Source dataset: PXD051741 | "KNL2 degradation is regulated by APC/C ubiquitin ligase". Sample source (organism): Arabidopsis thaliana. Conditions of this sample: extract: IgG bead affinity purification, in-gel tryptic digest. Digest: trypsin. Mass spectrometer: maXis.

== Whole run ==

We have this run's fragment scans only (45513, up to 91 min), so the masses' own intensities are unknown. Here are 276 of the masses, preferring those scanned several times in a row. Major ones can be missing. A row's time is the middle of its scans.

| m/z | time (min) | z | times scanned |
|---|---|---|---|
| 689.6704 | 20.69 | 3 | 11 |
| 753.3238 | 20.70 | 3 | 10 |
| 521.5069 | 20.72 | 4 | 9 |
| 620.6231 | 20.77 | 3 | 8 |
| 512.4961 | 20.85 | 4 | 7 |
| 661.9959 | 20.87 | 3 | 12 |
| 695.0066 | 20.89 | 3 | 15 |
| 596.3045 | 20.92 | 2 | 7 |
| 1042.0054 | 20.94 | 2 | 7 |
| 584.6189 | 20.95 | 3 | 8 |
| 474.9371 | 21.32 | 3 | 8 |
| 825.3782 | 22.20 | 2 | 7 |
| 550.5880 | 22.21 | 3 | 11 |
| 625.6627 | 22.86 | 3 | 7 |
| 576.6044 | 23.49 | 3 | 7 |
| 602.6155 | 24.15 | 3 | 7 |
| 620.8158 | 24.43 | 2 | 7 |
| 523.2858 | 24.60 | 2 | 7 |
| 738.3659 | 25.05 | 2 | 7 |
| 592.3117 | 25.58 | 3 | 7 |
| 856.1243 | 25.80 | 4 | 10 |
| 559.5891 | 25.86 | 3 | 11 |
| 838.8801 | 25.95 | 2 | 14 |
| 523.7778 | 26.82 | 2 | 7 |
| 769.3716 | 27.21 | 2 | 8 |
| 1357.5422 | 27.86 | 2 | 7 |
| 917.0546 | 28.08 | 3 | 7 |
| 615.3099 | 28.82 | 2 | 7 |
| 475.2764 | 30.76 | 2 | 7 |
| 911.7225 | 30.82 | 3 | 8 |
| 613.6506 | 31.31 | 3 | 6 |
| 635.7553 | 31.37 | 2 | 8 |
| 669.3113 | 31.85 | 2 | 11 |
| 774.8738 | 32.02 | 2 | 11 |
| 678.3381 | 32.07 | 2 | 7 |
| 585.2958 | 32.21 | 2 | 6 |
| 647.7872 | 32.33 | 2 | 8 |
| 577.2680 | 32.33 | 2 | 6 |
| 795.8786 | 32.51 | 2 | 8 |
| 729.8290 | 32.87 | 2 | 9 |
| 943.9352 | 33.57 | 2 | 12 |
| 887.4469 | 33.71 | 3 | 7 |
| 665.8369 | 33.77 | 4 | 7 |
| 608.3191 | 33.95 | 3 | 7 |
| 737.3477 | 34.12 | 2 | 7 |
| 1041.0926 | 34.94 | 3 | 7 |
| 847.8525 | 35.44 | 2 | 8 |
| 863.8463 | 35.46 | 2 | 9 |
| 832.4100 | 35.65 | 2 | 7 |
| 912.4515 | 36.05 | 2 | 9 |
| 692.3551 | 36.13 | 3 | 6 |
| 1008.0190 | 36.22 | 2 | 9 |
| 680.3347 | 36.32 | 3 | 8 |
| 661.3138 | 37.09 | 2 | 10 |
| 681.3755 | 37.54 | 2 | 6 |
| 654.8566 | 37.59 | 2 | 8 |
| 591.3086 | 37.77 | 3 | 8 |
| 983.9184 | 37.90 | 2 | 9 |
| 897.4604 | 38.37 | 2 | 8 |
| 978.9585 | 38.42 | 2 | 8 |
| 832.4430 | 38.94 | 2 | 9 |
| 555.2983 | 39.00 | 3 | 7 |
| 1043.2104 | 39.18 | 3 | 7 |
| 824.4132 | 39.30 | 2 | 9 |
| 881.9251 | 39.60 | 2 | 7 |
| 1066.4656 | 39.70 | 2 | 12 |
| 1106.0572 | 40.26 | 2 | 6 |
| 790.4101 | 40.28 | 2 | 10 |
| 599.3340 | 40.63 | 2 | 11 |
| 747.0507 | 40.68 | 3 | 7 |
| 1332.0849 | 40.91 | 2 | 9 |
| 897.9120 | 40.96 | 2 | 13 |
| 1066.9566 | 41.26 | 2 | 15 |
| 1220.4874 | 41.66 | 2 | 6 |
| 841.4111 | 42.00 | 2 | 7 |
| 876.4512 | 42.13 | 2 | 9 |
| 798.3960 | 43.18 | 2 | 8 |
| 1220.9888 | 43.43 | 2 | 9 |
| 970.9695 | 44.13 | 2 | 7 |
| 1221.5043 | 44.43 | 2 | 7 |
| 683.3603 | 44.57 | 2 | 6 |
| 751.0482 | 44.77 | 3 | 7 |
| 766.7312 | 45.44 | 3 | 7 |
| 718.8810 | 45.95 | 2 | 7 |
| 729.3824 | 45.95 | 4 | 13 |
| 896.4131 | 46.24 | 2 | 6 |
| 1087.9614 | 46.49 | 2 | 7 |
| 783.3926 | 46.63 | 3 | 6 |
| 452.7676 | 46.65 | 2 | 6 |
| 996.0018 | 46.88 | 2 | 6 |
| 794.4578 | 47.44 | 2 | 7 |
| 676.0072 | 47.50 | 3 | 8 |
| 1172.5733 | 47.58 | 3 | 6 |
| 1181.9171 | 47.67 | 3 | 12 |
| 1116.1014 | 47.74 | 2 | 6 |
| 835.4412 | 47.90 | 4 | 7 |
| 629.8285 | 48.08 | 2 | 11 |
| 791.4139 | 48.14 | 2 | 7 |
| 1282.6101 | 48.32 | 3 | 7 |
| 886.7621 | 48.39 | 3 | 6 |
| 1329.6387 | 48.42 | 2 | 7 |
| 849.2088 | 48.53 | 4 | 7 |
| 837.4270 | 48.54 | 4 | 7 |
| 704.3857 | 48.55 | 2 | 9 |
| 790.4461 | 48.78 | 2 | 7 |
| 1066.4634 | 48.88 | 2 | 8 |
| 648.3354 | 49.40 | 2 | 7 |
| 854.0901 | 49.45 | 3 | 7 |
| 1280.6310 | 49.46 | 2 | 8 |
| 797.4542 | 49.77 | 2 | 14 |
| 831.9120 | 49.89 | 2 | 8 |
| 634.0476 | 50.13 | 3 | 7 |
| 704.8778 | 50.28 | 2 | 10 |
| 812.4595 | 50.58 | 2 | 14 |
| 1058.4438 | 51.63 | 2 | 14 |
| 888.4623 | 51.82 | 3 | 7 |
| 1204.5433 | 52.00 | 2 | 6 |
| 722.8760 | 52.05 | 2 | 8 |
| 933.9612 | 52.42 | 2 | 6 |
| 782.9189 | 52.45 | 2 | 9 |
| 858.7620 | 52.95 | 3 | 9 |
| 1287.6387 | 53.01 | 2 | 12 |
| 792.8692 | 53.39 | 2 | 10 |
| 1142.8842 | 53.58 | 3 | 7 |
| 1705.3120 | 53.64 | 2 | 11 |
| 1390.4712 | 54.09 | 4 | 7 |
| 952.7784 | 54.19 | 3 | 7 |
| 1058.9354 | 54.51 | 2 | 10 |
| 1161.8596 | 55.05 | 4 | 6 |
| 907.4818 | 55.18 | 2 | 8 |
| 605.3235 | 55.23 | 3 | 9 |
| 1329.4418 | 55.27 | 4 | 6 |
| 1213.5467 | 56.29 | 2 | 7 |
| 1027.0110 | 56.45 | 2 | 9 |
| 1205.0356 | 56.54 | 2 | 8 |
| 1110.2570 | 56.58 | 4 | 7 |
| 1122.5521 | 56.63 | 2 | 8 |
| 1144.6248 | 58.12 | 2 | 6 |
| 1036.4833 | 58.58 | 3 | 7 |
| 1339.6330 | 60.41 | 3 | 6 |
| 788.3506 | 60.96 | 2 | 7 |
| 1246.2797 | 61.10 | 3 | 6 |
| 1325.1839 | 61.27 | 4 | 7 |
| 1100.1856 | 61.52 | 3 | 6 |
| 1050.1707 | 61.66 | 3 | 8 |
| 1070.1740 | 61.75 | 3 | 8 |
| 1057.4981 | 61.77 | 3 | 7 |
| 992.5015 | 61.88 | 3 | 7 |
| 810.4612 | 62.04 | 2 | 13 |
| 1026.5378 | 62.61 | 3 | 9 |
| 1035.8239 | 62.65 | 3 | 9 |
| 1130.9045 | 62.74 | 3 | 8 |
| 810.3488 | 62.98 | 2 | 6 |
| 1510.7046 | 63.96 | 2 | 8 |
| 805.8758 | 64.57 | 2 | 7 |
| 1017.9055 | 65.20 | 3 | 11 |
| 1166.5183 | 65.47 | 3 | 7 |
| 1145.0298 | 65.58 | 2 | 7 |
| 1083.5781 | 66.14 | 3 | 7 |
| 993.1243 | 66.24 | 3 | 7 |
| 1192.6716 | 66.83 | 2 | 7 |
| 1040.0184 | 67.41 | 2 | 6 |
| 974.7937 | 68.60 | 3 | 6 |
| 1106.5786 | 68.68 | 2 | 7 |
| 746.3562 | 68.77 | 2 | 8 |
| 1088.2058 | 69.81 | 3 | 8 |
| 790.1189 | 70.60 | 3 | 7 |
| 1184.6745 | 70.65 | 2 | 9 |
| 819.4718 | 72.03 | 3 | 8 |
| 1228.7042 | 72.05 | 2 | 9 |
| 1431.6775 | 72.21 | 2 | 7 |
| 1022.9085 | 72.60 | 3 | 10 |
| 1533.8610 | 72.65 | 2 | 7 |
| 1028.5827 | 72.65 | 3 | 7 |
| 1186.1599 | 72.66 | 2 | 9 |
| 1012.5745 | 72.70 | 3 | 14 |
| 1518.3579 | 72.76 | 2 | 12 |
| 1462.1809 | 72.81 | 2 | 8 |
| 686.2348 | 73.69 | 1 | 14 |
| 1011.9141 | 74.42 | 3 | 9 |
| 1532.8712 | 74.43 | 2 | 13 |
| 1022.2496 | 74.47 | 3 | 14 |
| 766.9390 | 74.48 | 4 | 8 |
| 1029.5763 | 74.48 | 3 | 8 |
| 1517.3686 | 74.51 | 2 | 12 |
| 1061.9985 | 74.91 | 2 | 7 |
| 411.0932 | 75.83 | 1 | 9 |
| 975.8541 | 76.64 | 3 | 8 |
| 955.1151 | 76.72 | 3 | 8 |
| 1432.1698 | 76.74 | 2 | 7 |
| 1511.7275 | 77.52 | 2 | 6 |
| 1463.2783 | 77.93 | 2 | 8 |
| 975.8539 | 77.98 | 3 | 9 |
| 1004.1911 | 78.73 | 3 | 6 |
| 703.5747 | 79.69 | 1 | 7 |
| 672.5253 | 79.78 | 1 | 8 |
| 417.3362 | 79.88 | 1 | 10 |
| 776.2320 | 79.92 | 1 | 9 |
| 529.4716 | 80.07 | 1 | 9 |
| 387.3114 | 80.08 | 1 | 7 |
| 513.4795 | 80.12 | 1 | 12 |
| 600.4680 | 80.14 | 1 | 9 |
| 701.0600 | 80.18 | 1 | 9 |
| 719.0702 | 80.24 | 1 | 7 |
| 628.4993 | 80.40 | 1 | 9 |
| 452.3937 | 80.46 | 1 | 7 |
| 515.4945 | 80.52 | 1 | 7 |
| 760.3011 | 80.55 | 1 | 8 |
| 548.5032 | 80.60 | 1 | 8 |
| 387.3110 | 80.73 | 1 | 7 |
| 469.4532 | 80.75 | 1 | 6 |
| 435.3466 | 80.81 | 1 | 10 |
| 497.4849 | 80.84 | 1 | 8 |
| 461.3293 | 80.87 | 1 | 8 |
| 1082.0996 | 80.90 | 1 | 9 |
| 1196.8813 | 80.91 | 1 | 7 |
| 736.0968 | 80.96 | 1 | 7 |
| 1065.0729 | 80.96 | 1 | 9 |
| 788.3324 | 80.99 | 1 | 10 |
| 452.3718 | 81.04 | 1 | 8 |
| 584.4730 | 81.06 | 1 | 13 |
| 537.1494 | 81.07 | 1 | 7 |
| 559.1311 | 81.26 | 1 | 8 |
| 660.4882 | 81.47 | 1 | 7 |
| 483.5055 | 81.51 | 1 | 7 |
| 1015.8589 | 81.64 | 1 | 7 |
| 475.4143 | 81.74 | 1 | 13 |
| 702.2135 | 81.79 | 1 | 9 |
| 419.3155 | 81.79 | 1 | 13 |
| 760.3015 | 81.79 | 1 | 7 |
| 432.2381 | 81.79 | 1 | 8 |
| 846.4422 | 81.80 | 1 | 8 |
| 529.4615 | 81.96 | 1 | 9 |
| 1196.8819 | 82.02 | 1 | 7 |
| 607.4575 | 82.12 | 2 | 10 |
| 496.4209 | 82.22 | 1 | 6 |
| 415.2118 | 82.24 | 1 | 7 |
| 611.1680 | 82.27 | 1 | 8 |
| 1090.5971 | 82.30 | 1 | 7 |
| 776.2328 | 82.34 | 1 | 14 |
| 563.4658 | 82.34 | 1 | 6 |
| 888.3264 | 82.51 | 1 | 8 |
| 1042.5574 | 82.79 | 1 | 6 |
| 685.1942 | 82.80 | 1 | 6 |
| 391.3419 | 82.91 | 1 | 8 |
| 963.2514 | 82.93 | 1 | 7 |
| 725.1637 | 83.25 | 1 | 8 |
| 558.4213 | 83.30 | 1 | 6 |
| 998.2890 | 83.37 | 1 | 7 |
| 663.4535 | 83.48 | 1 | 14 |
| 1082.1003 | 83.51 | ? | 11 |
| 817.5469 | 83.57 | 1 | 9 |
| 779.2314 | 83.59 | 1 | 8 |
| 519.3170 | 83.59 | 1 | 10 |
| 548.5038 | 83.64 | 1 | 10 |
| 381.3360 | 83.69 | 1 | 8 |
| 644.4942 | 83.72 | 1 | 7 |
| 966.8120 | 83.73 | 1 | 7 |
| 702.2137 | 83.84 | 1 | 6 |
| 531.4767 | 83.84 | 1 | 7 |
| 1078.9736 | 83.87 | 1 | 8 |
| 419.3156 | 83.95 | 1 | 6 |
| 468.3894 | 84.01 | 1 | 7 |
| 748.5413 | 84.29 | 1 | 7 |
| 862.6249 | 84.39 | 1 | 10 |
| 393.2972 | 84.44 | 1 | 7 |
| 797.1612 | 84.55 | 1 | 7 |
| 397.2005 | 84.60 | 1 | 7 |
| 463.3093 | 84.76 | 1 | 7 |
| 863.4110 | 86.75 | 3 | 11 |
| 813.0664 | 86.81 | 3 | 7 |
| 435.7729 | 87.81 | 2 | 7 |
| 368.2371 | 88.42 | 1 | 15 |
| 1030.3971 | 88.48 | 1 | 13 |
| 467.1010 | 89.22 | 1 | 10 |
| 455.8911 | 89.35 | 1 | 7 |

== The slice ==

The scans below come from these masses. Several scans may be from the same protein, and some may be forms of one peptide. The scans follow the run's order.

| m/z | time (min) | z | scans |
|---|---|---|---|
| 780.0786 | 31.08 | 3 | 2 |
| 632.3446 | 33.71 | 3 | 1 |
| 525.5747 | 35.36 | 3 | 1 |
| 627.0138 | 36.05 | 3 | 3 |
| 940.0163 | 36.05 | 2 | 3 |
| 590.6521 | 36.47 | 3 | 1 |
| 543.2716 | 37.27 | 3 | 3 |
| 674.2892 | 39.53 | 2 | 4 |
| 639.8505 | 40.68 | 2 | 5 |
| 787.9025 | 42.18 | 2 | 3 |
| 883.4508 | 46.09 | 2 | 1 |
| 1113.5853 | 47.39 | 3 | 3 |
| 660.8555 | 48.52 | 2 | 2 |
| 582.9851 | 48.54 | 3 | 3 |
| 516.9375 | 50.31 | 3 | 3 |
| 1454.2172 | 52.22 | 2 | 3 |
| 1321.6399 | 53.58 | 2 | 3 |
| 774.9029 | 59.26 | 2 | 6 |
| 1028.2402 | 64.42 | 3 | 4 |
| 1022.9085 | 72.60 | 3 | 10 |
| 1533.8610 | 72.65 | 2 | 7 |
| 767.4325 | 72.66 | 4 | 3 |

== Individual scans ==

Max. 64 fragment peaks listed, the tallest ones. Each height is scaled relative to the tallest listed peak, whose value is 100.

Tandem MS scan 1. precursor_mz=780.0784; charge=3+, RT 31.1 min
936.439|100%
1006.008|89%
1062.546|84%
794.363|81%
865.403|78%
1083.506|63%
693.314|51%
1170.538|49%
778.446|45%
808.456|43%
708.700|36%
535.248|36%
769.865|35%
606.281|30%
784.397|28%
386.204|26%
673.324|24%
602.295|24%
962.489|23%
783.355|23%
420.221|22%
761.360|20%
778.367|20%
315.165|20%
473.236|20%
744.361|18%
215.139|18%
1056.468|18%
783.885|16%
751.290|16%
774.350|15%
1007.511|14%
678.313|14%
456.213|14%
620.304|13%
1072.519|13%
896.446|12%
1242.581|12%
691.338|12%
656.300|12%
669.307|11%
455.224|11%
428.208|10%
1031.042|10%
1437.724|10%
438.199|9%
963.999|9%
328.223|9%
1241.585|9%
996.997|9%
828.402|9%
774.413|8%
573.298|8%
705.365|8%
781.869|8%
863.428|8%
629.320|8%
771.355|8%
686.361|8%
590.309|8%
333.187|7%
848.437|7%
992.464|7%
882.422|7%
Candidates, best first: {"TIISGTAEKPM[Oxidation]IVVEYKGEEK": 0.90}
Assignments: 590.309 y5; 882.422 y7; 1437.724 y12; 962.489 y17++; 1006.008 y18++; 1062.546 y19++; 708.700 y19+++; 215.139 b2; 328.223 b3; 573.298 b11++; 865.403 y7-NH3; 996.997 y18-H2O++; 315.165 internal-KGE

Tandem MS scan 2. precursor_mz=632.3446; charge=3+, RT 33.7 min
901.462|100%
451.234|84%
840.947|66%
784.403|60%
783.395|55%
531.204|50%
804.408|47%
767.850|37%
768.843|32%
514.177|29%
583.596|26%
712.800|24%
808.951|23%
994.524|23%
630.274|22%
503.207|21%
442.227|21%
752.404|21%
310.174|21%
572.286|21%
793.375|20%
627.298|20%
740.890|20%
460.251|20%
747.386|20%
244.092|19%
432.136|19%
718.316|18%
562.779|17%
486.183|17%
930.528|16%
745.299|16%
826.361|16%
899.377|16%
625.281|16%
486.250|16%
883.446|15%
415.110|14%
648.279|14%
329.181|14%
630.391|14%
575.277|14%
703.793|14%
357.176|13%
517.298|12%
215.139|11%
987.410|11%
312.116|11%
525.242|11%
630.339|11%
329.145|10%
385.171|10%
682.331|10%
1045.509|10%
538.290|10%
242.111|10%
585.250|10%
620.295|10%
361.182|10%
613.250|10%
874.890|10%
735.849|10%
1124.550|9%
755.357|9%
Relative to scan 1, this peptide measures about 443.20 Da lighter. The peaks in common include that scan's b2. Shifted by that mass, divided by the ion's charge: scan 1's y12 to 994.524 (y8 here), y17++ to 740.890 (y13++ here), y18++ to 784.403 (y14++ here), y19++ to 840.947 (y15++ here).
Candidates, best first: {"TIISGTAEKPM[Oxidation]IVVEYK": 0.90}
Assignments: 310.174 y2; 538.290 y4; 994.524 y8; 740.890 y13++; 784.403 y14++; 840.947 y15++; 215.139 b2; 930.528 y8-CH4SO; 752.404 y14-CH4SO++; 808.951 y15-CH4SO++

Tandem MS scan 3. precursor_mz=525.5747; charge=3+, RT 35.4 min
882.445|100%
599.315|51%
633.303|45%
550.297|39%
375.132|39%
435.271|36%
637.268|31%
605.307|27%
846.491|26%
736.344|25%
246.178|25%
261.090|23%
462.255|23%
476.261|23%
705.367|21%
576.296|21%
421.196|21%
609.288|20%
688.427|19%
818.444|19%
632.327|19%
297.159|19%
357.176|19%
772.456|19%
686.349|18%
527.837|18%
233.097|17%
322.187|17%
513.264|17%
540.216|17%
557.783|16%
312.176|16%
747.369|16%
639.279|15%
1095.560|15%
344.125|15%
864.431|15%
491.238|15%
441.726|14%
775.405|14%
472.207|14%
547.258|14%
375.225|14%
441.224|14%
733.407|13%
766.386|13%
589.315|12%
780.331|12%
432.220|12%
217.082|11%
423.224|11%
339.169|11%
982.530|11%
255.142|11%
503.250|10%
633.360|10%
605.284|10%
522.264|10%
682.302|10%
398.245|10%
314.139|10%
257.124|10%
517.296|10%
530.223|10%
Candidates, best first: {"ARFEEM[Oxidation]NMDLFR": 0.85, "ARFEEMNM[Oxidation]DLFR": 0.05}
The fragments leave the site open.
Assignments under the best match: 322.187 y2; 435.271 y3; 550.297 y4; 633.303 b5; 780.331 b6; 605.307 a5

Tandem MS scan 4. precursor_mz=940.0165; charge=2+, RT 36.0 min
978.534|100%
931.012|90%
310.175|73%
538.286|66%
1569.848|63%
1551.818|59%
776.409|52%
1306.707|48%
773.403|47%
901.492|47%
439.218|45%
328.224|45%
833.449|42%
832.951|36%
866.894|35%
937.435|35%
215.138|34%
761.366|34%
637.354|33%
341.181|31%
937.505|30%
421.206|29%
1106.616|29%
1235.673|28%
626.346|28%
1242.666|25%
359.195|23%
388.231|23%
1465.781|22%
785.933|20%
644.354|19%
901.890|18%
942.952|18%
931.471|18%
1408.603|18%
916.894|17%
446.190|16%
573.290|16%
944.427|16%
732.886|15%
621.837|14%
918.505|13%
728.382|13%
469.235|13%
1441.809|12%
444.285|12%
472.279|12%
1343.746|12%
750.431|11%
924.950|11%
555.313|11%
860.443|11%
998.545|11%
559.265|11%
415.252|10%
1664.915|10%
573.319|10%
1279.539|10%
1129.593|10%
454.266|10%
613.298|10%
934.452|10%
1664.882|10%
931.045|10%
Relative to scan 2, the neutral mass is about 15.99 Da lighter. The peaks in common include scan 2's b2, y2 and y4. Shifted by that mass, divided by the ion's charge: that scan's y8 to 978.534, y13++ to 732.886, y14++ to 776.409, y15++ to 832.951.
Candidates, best first: {"TIISGTAEKPMIVVEYK": 0.99}
Assignments: 310.175 y2; 439.218 y3; 538.286 y4; 637.354 y5; 750.431 y6; 978.534 y8; 1106.616 y9; 1235.673 y10; 1306.707 y11; 732.886 y13++; 1551.818 y14; 776.409 y14++; 1664.882 y15; 832.951 y15++; 215.138 b2; 328.224 b3; 415.252 b4; 472.279 b5; 573.319 b6; 644.354 b7; 773.403 b8; 901.492 b9; 998.545 b10; 1129.593 b11; 1242.666 b12; 621.837 b12++; 1569.848 b15; 421.206 y3-H2O; 454.266 b5-H2O; 555.313 b6-H2O; 626.346 b7-H2O; 931.012 p-H2O++; 833.449 y15++ isotope

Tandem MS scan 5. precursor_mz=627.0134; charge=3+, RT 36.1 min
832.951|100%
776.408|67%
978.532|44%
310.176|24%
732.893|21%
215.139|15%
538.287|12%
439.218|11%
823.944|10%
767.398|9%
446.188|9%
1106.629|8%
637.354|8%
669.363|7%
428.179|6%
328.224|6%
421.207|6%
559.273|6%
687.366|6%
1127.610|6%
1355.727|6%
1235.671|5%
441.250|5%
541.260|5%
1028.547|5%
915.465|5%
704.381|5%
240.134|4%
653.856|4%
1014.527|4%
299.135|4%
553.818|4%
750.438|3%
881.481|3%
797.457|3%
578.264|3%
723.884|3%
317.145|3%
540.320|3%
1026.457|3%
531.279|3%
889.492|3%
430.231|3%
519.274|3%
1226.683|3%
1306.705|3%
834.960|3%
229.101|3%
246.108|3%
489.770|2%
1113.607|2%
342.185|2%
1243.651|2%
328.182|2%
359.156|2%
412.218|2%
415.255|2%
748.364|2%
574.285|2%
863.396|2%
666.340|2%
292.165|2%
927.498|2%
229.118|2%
The same neutral mass as scan 4, in a different charge state and at about the same time. Recurring here: that scan's y6, y8, y9, y10, y11, y13++, y14++ and y15++.
Candidates, best first: {"TIISGTAEKPMIVVEYK": 0.99}
Assignments: 310.176 y2; 439.218 y3; 538.287 y4; 637.354 y5; 750.438 y6; 881.481 y7; 978.532 y8; 489.770 y8++; 1106.629 y9; 553.818 y9++; 1235.671 y10; 1306.705 y11; 653.856 y11++; 704.381 y12++; 732.893 y13++; 776.408 y14++; 832.951 y15++; 889.492 y16++; 215.139 b2; 328.224 b3; 415.255 b4; 292.165 y2-H2O; 421.207 y3-H2O; 723.884 y13-H2O++; 767.398 y14-H2O++; 823.944 y15-H2O++; 229.101 internal-PM; 229.118 internal-VE; 246.108 internal-SGT; 317.145 internal-SGTA; 342.185 internal-PMI; 359.156 internal-GTAE; 430.231 internal-TAEK; 441.250 internal-PMIV; 540.320 internal-PMIVV; 669.363 internal-PMIVVE

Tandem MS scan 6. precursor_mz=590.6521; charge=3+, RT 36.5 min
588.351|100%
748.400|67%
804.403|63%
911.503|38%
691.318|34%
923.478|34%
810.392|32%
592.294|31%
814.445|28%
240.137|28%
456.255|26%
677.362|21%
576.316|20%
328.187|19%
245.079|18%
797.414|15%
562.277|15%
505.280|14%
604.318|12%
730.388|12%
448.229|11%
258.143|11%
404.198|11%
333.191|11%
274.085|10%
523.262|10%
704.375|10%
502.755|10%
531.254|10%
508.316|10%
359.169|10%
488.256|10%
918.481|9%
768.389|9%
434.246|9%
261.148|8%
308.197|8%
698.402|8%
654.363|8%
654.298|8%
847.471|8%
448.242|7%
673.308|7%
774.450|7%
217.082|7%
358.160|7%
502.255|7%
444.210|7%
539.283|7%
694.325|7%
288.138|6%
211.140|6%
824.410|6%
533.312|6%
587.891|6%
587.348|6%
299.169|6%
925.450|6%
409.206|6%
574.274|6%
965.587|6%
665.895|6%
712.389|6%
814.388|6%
Candidates, best first: {"GVMITHGNLVATAAGVMK": 0.90}
Assignments: 434.246 y4; 505.280 y5; 576.316 y6; 677.362 y7; 748.400 y8; 847.471 y9; 288.138 b3; 810.392 b8; 923.478 b9; 488.256 y5-NH3; 730.388 y8-H2O; 299.169 internal-AAGV

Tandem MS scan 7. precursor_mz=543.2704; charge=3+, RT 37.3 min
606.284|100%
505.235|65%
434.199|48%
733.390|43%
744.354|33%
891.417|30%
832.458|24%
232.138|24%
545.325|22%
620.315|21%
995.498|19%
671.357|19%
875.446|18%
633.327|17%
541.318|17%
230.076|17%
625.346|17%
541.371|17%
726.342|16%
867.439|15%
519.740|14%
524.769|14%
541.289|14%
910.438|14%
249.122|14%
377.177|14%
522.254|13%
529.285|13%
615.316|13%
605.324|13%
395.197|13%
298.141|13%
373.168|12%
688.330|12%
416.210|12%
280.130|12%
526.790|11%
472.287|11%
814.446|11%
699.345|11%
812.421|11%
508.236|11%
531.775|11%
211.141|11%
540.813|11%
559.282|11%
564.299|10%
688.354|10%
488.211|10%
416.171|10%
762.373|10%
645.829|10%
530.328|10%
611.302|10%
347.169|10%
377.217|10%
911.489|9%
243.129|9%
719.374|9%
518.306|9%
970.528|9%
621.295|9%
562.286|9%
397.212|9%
Candidates, best first: {"EFIDKEFITASDGR": 0.99}
Assignments: 232.138 y2; 347.169 y3; 434.199 y4; 606.284 y6; 719.374 y7; 995.498 y9; 505.235 b4; 633.327 b5; 762.373 b6; 562.286 b9++; 488.211 y5-NH3; 611.302 y11-NH3++; 615.316 b5-H2O; 744.354 b6-H2O; 373.168 b6-NH3++; 891.417 b7-H2O; 249.122 a2

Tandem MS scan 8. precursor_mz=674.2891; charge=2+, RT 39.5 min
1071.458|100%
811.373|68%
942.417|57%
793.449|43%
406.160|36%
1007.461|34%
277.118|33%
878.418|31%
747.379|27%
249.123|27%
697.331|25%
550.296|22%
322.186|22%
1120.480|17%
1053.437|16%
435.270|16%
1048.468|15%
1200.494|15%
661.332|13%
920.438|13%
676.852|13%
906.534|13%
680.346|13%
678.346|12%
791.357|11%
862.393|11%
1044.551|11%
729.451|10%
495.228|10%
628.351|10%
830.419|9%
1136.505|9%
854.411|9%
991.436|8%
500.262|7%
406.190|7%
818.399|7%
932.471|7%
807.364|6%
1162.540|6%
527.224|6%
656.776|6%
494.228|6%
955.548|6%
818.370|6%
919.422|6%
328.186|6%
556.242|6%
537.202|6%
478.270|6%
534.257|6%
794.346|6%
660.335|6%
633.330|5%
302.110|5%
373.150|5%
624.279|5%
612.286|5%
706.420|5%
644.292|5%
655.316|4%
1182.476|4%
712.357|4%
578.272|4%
Against scan 3, the neutral mass is about 227.14 Da lighter. Recurring here: that scan's y2, y3 and y4. Moved by the same mass: that scan's b5 to 406.160 (b3 here).
Candidates, best first: {"FEEMNM[Oxidation]DLFR": 0.99}
Assignments: 322.186 y2; 435.270 y3; 550.296 y4; 697.331 y5; 811.373 y6; 406.190 y6++; 942.417 y7; 1071.458 y8; 1200.494 y9; 277.118 b2; 406.160 b3; 537.202 b4; 633.330 y5-CH4SO; 747.379 y6-CH4SO; 794.346 y6-NH3; 878.418 y7-CH4SO; 1007.461 y8-CH4SO; 1053.437 y8-H2O; 527.224 y8-H2O++; 1136.505 y9-CH4SO; 249.123 a2

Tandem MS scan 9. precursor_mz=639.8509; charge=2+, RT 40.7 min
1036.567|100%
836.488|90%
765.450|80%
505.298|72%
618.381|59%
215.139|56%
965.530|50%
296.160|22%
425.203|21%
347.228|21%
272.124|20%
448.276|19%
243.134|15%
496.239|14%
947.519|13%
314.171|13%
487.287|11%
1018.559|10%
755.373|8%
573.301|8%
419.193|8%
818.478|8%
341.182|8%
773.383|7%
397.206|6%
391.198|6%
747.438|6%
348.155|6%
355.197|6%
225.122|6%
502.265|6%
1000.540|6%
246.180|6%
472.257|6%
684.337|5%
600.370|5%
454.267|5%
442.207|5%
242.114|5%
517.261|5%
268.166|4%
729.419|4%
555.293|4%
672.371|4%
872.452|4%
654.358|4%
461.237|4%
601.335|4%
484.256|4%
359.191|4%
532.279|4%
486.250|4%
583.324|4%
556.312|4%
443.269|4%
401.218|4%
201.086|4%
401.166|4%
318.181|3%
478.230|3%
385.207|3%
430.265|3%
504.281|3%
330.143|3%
Candidates, best first: {"EIAEAFLGTTVK": 0.99}
Assignments: 246.180 y2; 347.228 y3; 448.276 y4; 505.298 y5; 618.381 y6; 765.450 y7; 836.488 y8; 965.530 y9; 1036.567 y10; 243.134 b2; 314.171 b3; 430.265 y4-H2O; 487.287 y5-H2O; 600.370 y6-H2O; 747.438 y7-H2O; 818.478 y8-H2O; 947.519 y9-H2O; 1018.559 y10-H2O; 225.122 b2-H2O; 296.160 b3-H2O; 425.203 b4-H2O; 496.239 b5-H2O; 215.139 a2; 201.086 internal-AE; 272.124 internal-AEA; 318.181 internal-FLG; 330.143 internal-EAF-H2O; 348.155 internal-EAF; 359.191 internal-GTTV; 385.207 internal-IAEA; 419.193 internal-AEAF; 461.237 internal-EAFL

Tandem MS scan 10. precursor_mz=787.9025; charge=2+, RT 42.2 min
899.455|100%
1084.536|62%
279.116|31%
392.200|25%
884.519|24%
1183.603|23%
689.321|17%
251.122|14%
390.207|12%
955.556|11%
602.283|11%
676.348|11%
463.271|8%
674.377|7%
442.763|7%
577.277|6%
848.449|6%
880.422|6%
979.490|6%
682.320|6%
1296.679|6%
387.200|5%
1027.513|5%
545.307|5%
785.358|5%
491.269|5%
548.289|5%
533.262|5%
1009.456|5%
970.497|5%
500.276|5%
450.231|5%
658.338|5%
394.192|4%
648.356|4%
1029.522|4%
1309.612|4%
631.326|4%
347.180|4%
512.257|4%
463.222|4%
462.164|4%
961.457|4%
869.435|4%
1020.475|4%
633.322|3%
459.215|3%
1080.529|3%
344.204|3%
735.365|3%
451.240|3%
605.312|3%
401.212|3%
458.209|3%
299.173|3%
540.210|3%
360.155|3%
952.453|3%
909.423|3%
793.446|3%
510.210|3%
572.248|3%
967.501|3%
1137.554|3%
Candidates, best first: {"FMLVGGAPLSPDSQR": 0.99}
Assignments: 390.207 y3; 602.283 y5; 689.321 y6; 899.455 y8; 450.231 y8++; 970.497 y9; 1027.513 y10; 1084.536 y11; 1183.603 y12; 1296.679 y13; 279.116 b2; 392.200 b3; 491.269 b4; 548.289 b5; 605.312 b6; 676.348 b7; 658.338 b7-H2O; 251.122 a2; 463.271 a4; 648.356 a7

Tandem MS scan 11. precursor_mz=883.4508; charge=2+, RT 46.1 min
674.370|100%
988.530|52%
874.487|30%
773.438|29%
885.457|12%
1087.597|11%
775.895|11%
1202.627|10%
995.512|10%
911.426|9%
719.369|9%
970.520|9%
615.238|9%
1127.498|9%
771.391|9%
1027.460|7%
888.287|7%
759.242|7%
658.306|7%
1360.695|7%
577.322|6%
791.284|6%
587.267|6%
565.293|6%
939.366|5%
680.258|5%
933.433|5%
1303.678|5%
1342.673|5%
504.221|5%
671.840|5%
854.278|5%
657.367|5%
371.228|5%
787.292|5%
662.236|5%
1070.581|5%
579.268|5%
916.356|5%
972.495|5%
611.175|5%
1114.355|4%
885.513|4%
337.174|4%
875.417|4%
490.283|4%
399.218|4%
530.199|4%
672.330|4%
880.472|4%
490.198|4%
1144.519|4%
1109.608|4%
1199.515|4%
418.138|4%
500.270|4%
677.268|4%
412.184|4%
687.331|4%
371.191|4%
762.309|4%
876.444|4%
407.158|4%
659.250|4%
Candidates, best first: {"ASLGEEALIYSLNETR": 0.45}
Assignments: 719.369 y6; 995.512 y8; 587.267 b6; 658.306 b7; 771.391 b8

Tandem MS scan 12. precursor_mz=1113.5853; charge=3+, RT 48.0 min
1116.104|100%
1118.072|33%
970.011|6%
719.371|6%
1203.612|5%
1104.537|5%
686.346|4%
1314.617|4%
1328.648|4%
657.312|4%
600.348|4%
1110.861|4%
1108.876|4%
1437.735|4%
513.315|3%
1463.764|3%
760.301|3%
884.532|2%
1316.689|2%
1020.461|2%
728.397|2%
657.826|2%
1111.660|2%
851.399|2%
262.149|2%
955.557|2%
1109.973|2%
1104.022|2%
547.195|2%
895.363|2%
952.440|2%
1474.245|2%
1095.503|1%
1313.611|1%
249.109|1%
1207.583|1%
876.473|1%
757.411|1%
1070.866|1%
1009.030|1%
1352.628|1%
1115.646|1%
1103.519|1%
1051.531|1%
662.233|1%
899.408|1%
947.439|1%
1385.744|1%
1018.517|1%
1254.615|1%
Candidates, best first: no confident match
Part of the spectrum fits: SSEDQNVFIVNDFQSPLQR/2 at m/z 1112.04, with 513.315 y4; 600.348 y5; 1020.461 b9; 1104.537 y9; 1203.612 y10; 1316.689 y11; 1463.764 y12

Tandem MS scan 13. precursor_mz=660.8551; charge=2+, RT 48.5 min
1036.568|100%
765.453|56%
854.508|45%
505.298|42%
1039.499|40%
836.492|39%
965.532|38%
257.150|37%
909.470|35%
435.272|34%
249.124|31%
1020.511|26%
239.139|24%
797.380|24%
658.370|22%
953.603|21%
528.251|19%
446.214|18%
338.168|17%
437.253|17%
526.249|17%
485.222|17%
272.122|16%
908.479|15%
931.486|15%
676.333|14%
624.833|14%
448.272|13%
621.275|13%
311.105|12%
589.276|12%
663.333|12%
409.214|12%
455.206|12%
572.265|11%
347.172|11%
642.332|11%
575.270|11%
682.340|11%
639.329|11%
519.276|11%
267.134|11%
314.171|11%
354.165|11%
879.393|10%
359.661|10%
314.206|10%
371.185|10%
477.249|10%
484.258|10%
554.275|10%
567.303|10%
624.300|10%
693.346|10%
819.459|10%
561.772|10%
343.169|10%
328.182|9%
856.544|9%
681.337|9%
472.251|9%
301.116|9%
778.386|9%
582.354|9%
Compared with scan 9, this peptide measures about 42.01 Da heavier. Recurring here: scan 9's y4, y5, y7, y8, y9 and y10.
Candidates, best first: {"[Acetyl]-EIAEAFLGTTVK": 0.85}
Assignments: 448.272 y4; 505.298 y5; 765.453 y7; 836.492 y8; 965.532 y9; 1036.568 y10; 485.222 b4; 819.459 y8-NH3; 267.134 b2-H2O; 338.168 b3-H2O; 257.150 a2; 328.182 a3; 272.122 internal-AEA; 314.171 internal-IAE

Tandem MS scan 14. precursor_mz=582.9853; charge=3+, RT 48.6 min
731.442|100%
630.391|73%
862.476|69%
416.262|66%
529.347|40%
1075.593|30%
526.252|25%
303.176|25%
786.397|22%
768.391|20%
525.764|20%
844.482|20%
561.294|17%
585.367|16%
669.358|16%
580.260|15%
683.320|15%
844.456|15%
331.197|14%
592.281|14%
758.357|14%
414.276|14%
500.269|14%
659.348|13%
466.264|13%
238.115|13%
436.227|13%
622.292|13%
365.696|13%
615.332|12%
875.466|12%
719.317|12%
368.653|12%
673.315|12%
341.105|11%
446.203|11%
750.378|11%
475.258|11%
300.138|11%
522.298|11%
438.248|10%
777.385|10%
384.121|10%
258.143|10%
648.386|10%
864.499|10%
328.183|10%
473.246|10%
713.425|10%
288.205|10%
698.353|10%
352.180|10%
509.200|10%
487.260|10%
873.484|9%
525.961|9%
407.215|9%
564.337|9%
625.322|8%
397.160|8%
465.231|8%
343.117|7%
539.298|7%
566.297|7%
Candidates, best first: {"SLGLETAGGVMTTLIQR": 0.99}
Assignments: 303.176 y2; 416.262 y3; 529.347 y4; 630.391 y5; 731.442 y6; 862.476 y7; 1075.593 y10; 258.143 b3; 500.269 b5; 786.397 b9; 713.425 y6-H2O; 844.482 y7-H2O; 615.332 y12-H2O++; 768.391 b9-H2O

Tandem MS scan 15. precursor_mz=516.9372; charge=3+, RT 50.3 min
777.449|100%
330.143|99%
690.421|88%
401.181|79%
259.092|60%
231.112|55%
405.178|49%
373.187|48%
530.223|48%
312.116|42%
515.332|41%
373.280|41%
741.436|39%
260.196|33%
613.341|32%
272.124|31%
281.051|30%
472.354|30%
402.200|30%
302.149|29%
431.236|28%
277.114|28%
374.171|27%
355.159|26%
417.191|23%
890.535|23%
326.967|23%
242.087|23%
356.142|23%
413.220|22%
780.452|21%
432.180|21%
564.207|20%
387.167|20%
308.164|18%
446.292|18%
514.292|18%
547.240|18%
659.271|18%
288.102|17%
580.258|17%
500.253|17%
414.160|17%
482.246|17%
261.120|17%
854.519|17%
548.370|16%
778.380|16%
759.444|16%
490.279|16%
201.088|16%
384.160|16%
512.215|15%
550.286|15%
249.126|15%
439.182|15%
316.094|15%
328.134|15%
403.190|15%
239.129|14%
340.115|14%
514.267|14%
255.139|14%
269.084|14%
Candidates, best first: {"[Gln->pyro-Glu]-QFAAEEISSMVLIK": 0.99}
Assignments: 260.196 y2; 373.280 y3; 472.354 y4; 690.421 y6; 777.449 y7; 890.535 y8; 330.143 b3; 401.181 b4; 530.223 b5; 659.271 b6; 759.444 y7-H2O; 512.215 b5-H2O; 231.112 a2; 302.149 a3; 373.187 a4; 272.124 internal-AAE; 405.178 internal-SSMV

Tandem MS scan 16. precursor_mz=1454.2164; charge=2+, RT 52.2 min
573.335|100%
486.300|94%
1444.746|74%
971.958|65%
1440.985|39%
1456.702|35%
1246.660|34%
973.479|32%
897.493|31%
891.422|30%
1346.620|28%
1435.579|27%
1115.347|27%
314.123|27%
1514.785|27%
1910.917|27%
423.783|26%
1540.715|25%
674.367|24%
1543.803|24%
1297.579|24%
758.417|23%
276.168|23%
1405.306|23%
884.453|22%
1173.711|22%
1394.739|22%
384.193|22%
Candidates, best first: {"TLSSTAQTTIEIDSLYGGADFYSPITR": 0.60}
Assignments: 276.168 y2; 486.300 y4; 573.335 y5; 1346.620 y12; 1246.660 b12; 1543.803 b15-H2O

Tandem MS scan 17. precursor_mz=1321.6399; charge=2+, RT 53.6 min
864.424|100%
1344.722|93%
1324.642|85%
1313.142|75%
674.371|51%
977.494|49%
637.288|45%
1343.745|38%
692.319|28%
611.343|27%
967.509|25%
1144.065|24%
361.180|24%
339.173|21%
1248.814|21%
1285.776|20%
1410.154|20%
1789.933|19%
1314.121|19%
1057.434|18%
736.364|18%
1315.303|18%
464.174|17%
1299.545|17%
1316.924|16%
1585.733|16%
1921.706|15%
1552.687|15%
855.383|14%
Candidates, best first: {"EQVFSTYSDNQPGVLIQVFEGER": 0.90}
Assignments: 361.180 y3; 637.288 y5; 736.364 y6; 864.424 y7; 977.494 y8; 1343.745 y12; 692.319 b6; 855.383 b7; 1057.434 b9; 1299.545 b11; 1552.687 b14; 339.173 b3-H2O; 1313.142 p-NH3++

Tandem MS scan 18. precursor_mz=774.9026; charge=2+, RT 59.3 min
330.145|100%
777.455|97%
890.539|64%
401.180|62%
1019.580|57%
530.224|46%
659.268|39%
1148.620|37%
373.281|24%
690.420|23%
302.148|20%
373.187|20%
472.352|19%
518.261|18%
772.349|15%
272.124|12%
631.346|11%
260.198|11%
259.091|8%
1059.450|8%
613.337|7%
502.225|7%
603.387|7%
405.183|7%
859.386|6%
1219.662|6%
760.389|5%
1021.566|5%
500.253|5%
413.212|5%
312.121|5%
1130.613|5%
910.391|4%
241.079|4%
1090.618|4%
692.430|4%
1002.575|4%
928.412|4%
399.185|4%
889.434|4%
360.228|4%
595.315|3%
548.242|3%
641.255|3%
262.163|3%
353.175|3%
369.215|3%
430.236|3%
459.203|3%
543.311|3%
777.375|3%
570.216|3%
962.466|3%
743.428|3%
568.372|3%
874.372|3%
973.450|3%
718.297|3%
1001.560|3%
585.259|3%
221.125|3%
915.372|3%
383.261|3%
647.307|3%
Same neutral mass as scan 15, in a different charge state, but 9 min later. Shared peaks include scan 15's b5, b6, y2, y3, y4, y6, y7 and y8.
Candidates, best first: {"[Gln->pyro-Glu]-QFAAEEISSMVLIK": 0.99}
Assignments: 260.198 y2; 373.281 y3; 472.352 y4; 603.387 y5; 690.420 y6; 777.455 y7; 890.539 y8; 1019.580 y9; 1148.620 y10; 1219.662 y11; 330.145 b3; 401.180 b4; 530.224 b5; 659.268 b6; 772.349 b7; 859.386 b8; 1001.560 y9-H2O; 1130.613 y10-H2O; 641.255 b6-H2O; 928.412 b9-H2O; 1059.450 b10-H2O; 302.148 a3; 373.187 a4; 259.091 internal-EE; 272.124 internal-AAE; 405.183 internal-SSMV

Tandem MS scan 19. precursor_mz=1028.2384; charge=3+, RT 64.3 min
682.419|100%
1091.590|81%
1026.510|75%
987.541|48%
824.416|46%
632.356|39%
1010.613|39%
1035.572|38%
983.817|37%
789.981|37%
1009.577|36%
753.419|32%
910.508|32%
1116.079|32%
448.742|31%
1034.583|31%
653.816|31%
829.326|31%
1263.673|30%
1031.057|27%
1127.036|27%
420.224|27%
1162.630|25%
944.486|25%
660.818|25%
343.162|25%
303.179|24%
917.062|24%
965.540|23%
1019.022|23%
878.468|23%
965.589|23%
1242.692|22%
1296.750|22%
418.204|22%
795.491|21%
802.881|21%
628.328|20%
Candidates, best first: {"VQDLLLLDVTPLSLGLETAGGVM[Oxidation]TTLIQR": 0.90}
Assignments: 303.179 y2; 878.468 y7; 1034.583 y9; 1091.590 y10; 1162.630 y11; 1263.673 y12; 343.162 b3; 682.419 b6; 795.491 b7; 910.508 b8; 1009.577 b9

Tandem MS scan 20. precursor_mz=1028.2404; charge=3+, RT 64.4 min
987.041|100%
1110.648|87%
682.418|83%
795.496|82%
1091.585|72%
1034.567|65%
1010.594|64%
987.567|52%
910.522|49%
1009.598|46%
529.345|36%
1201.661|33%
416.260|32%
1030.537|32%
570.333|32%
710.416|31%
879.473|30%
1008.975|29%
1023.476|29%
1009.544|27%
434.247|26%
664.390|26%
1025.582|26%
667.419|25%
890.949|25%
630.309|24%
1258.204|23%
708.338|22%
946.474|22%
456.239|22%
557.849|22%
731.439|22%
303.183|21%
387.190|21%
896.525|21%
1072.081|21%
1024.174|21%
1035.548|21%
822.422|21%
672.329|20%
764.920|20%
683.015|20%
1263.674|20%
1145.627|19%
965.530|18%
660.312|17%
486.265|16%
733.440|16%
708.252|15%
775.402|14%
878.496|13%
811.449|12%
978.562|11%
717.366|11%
Same precursor as scan 19 and at about the same time. The peaks in common include that scan's b6, b7, b8, b9, y2, y9, y10 and y12.
Candidates, best first: {"VQDLLLLDVTPLSLGLETAGGVM[Oxidation]TTLIQR": 0.90}
Assignments: 303.183 y2; 416.260 y3; 529.345 y4; 731.439 y6; 1034.567 y9; 1091.585 y10; 1263.674 y12; 987.041 y19++; 456.239 b4; 682.418 b6; 795.496 b7; 910.522 b8; 1009.598 b9; 1110.648 b10

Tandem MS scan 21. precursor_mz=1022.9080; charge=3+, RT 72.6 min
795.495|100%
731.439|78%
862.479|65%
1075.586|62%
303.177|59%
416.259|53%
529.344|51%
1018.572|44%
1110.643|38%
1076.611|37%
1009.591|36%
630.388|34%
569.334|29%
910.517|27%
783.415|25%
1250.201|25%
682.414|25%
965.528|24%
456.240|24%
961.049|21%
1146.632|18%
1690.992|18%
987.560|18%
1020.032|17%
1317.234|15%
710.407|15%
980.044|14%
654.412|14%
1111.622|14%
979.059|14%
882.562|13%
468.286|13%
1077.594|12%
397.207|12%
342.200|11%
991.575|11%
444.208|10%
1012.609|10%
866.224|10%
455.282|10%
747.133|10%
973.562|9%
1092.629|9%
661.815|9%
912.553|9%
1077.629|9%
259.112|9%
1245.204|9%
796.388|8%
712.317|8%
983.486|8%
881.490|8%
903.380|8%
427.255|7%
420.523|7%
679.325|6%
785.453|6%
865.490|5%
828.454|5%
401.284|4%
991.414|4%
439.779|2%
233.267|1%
Relative to scan 19, this peptide measures about 15.99 Da lighter. The peaks in common include scan 19's b6, b7, b8, b9 and y2. Shifted by that mass: scan 19's y7 to 862.479, y9 to 1018.572, y10 to 1075.586, y11 to 1146.632.
Candidates, best first: {"VQDLLLLDVTPLSLGLETAGGVMTTLIQR": 0.99}
Assignments: 303.177 y2; 416.259 y3; 529.344 y4; 630.388 y5; 731.439 y6; 862.479 y7; 1018.572 y9; 1075.586 y10; 1146.632 y11; 979.059 y19++; 456.240 b4; 569.334 b5; 682.414 b6; 795.495 b7; 910.517 b8; 1009.591 b9; 1110.643 b10; 1690.992 b16; 991.575 b9-H2O; 1092.629 b10-H2O; 654.412 a6; 342.200 internal-DLL

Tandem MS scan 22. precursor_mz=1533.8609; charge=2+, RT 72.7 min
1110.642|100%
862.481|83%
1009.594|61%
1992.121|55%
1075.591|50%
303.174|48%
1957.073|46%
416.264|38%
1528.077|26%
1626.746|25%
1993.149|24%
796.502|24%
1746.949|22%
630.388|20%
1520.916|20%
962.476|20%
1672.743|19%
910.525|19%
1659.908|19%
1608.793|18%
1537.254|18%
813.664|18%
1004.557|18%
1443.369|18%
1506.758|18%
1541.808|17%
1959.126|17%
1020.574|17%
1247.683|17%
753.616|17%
The same neutral mass as scan 21, at another charge and at about the same time. Recurring here: scan 21's b8, b9, b10, y2, y3, y5, y7 and y10.
Candidates, best first: {"VQDLLLLDVTPLSLGLETAGGVMTTLIQR": 0.90}
Assignments: 303.174 y2; 416.264 y3; 630.388 y5; 862.481 y7; 1075.591 y10; 1247.683 y12; 1659.908 y16; 1746.949 y17; 1957.073 y19; 910.525 b8; 1009.594 b9; 1110.642 b10; 1520.916 b14; 1992.121 b19; 1020.574 y20-H2O++

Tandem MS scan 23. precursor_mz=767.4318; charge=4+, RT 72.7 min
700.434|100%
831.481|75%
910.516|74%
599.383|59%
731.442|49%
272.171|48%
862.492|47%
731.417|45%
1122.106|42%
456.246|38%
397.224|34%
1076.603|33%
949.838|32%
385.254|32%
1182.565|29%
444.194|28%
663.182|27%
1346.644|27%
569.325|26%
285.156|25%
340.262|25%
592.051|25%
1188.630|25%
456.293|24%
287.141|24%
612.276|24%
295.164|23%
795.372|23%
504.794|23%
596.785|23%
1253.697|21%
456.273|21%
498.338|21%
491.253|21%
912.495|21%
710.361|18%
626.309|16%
Same neutral mass as scan 21, at another charge and at about the same time. Recurring here: that scan's b4, b5, b8, y6 and y7.
Candidates, best first: {"VQDLLLLDVTPLSLGLETAGGVMTTLIQR": 0.60}
Assignments: 731.442 y6; 862.492 y7; 456.246 b4; 569.325 b5; 910.516 b8

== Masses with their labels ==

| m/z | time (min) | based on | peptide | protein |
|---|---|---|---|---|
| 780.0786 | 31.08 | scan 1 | TIISGTAEKPM[Oxidation]IVVEYKGEEK | HSP70-2 |
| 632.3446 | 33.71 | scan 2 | TIISGTAEKPM[Oxidation]IVVEYK | HSP70-2 |
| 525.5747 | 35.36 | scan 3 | ARFEEM[Oxidation]NMDLFR (site uncertain) | HSP70-2 (or a close relative) |
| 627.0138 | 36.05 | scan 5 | TIISGTAEKPMIVVEYK | HSP70-2 |
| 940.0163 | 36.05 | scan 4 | TIISGTAEKPMIVVEYK | HSP70-2 |
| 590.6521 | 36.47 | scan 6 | GVMITHGNLVATAAGVMK | LACS8 |
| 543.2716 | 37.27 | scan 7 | EFIDKEFITASDGR | LACS8 |
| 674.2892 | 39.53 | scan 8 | FEEMNM[Oxidation]DLFR | HSP70-2 (or a close relative) |
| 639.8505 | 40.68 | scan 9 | EIAEAFLGTTVK | HSP70-2 |
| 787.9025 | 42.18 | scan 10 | FMLVGGAPLSPDSQR | LACS8 |
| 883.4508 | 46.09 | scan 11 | ASLGEEALIYSLNETR (only a guess) | LACS8, if the peptide is right |
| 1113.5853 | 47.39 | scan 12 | unknown | - |
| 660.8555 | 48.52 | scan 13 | [Acetyl]-EIAEAFLGTTVK | HSP70-2 |
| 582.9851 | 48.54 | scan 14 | SLGLETAGGVMTTLIQR | HSP70-2 |
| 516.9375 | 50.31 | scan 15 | [Gln->pyro-Glu]-QFAAEEISSMVLIK | HSP70-2 (or a close relative) |
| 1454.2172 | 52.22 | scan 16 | TLSSTAQTTIEIDSLYGGADFYSPITR (uncertain) | HSP70-2, if the peptide is right |
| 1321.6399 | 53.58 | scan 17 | EQVFSTYSDNQPGVLIQVFEGER | HSP70-2 |
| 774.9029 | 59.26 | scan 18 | [Gln->pyro-Glu]-QFAAEEISSMVLIK | HSP70-2 (or a close relative) |
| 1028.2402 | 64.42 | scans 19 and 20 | VQDLLLLDVTPLSLGLETAGGVM[Oxidation]TTLIQR | HSP70-2 |
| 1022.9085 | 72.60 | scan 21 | VQDLLLLDVTPLSLGLETAGGVMTTLIQR | HSP70-2 |
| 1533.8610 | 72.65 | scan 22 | VQDLLLLDVTPLSLGLETAGGVMTTLIQR | HSP70-2 |
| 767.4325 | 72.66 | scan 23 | VQDLLLLDVTPLSLGLETAGGVMTTLIQR (uncertain) | HSP70-2, if the peptide is right |

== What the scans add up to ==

- Scans 1, 2, 3, 4, 5, 8, 9, 13, 14, 15, 17, 18, 19, 20, 21 and 22: 9 peptides of Heat shock 70 kDa protein 2 (HSP70-2, P22954). These scans cover residues 96-130, 133-144, 306-317, 394-422 and 431-453 of its 653 residues. 3 of the peptides could also come from a close relative. Scans 16 and 23 may belong here too.
- Scans 6, 7 and 10: 3 peptides of Long chain acyl-CoA synthetase 8 (LACS8, Q9SJD4). These scans cover residues 104-117, 291-308 and 448-462 of its 720 residues. Scan 11 may belong here too.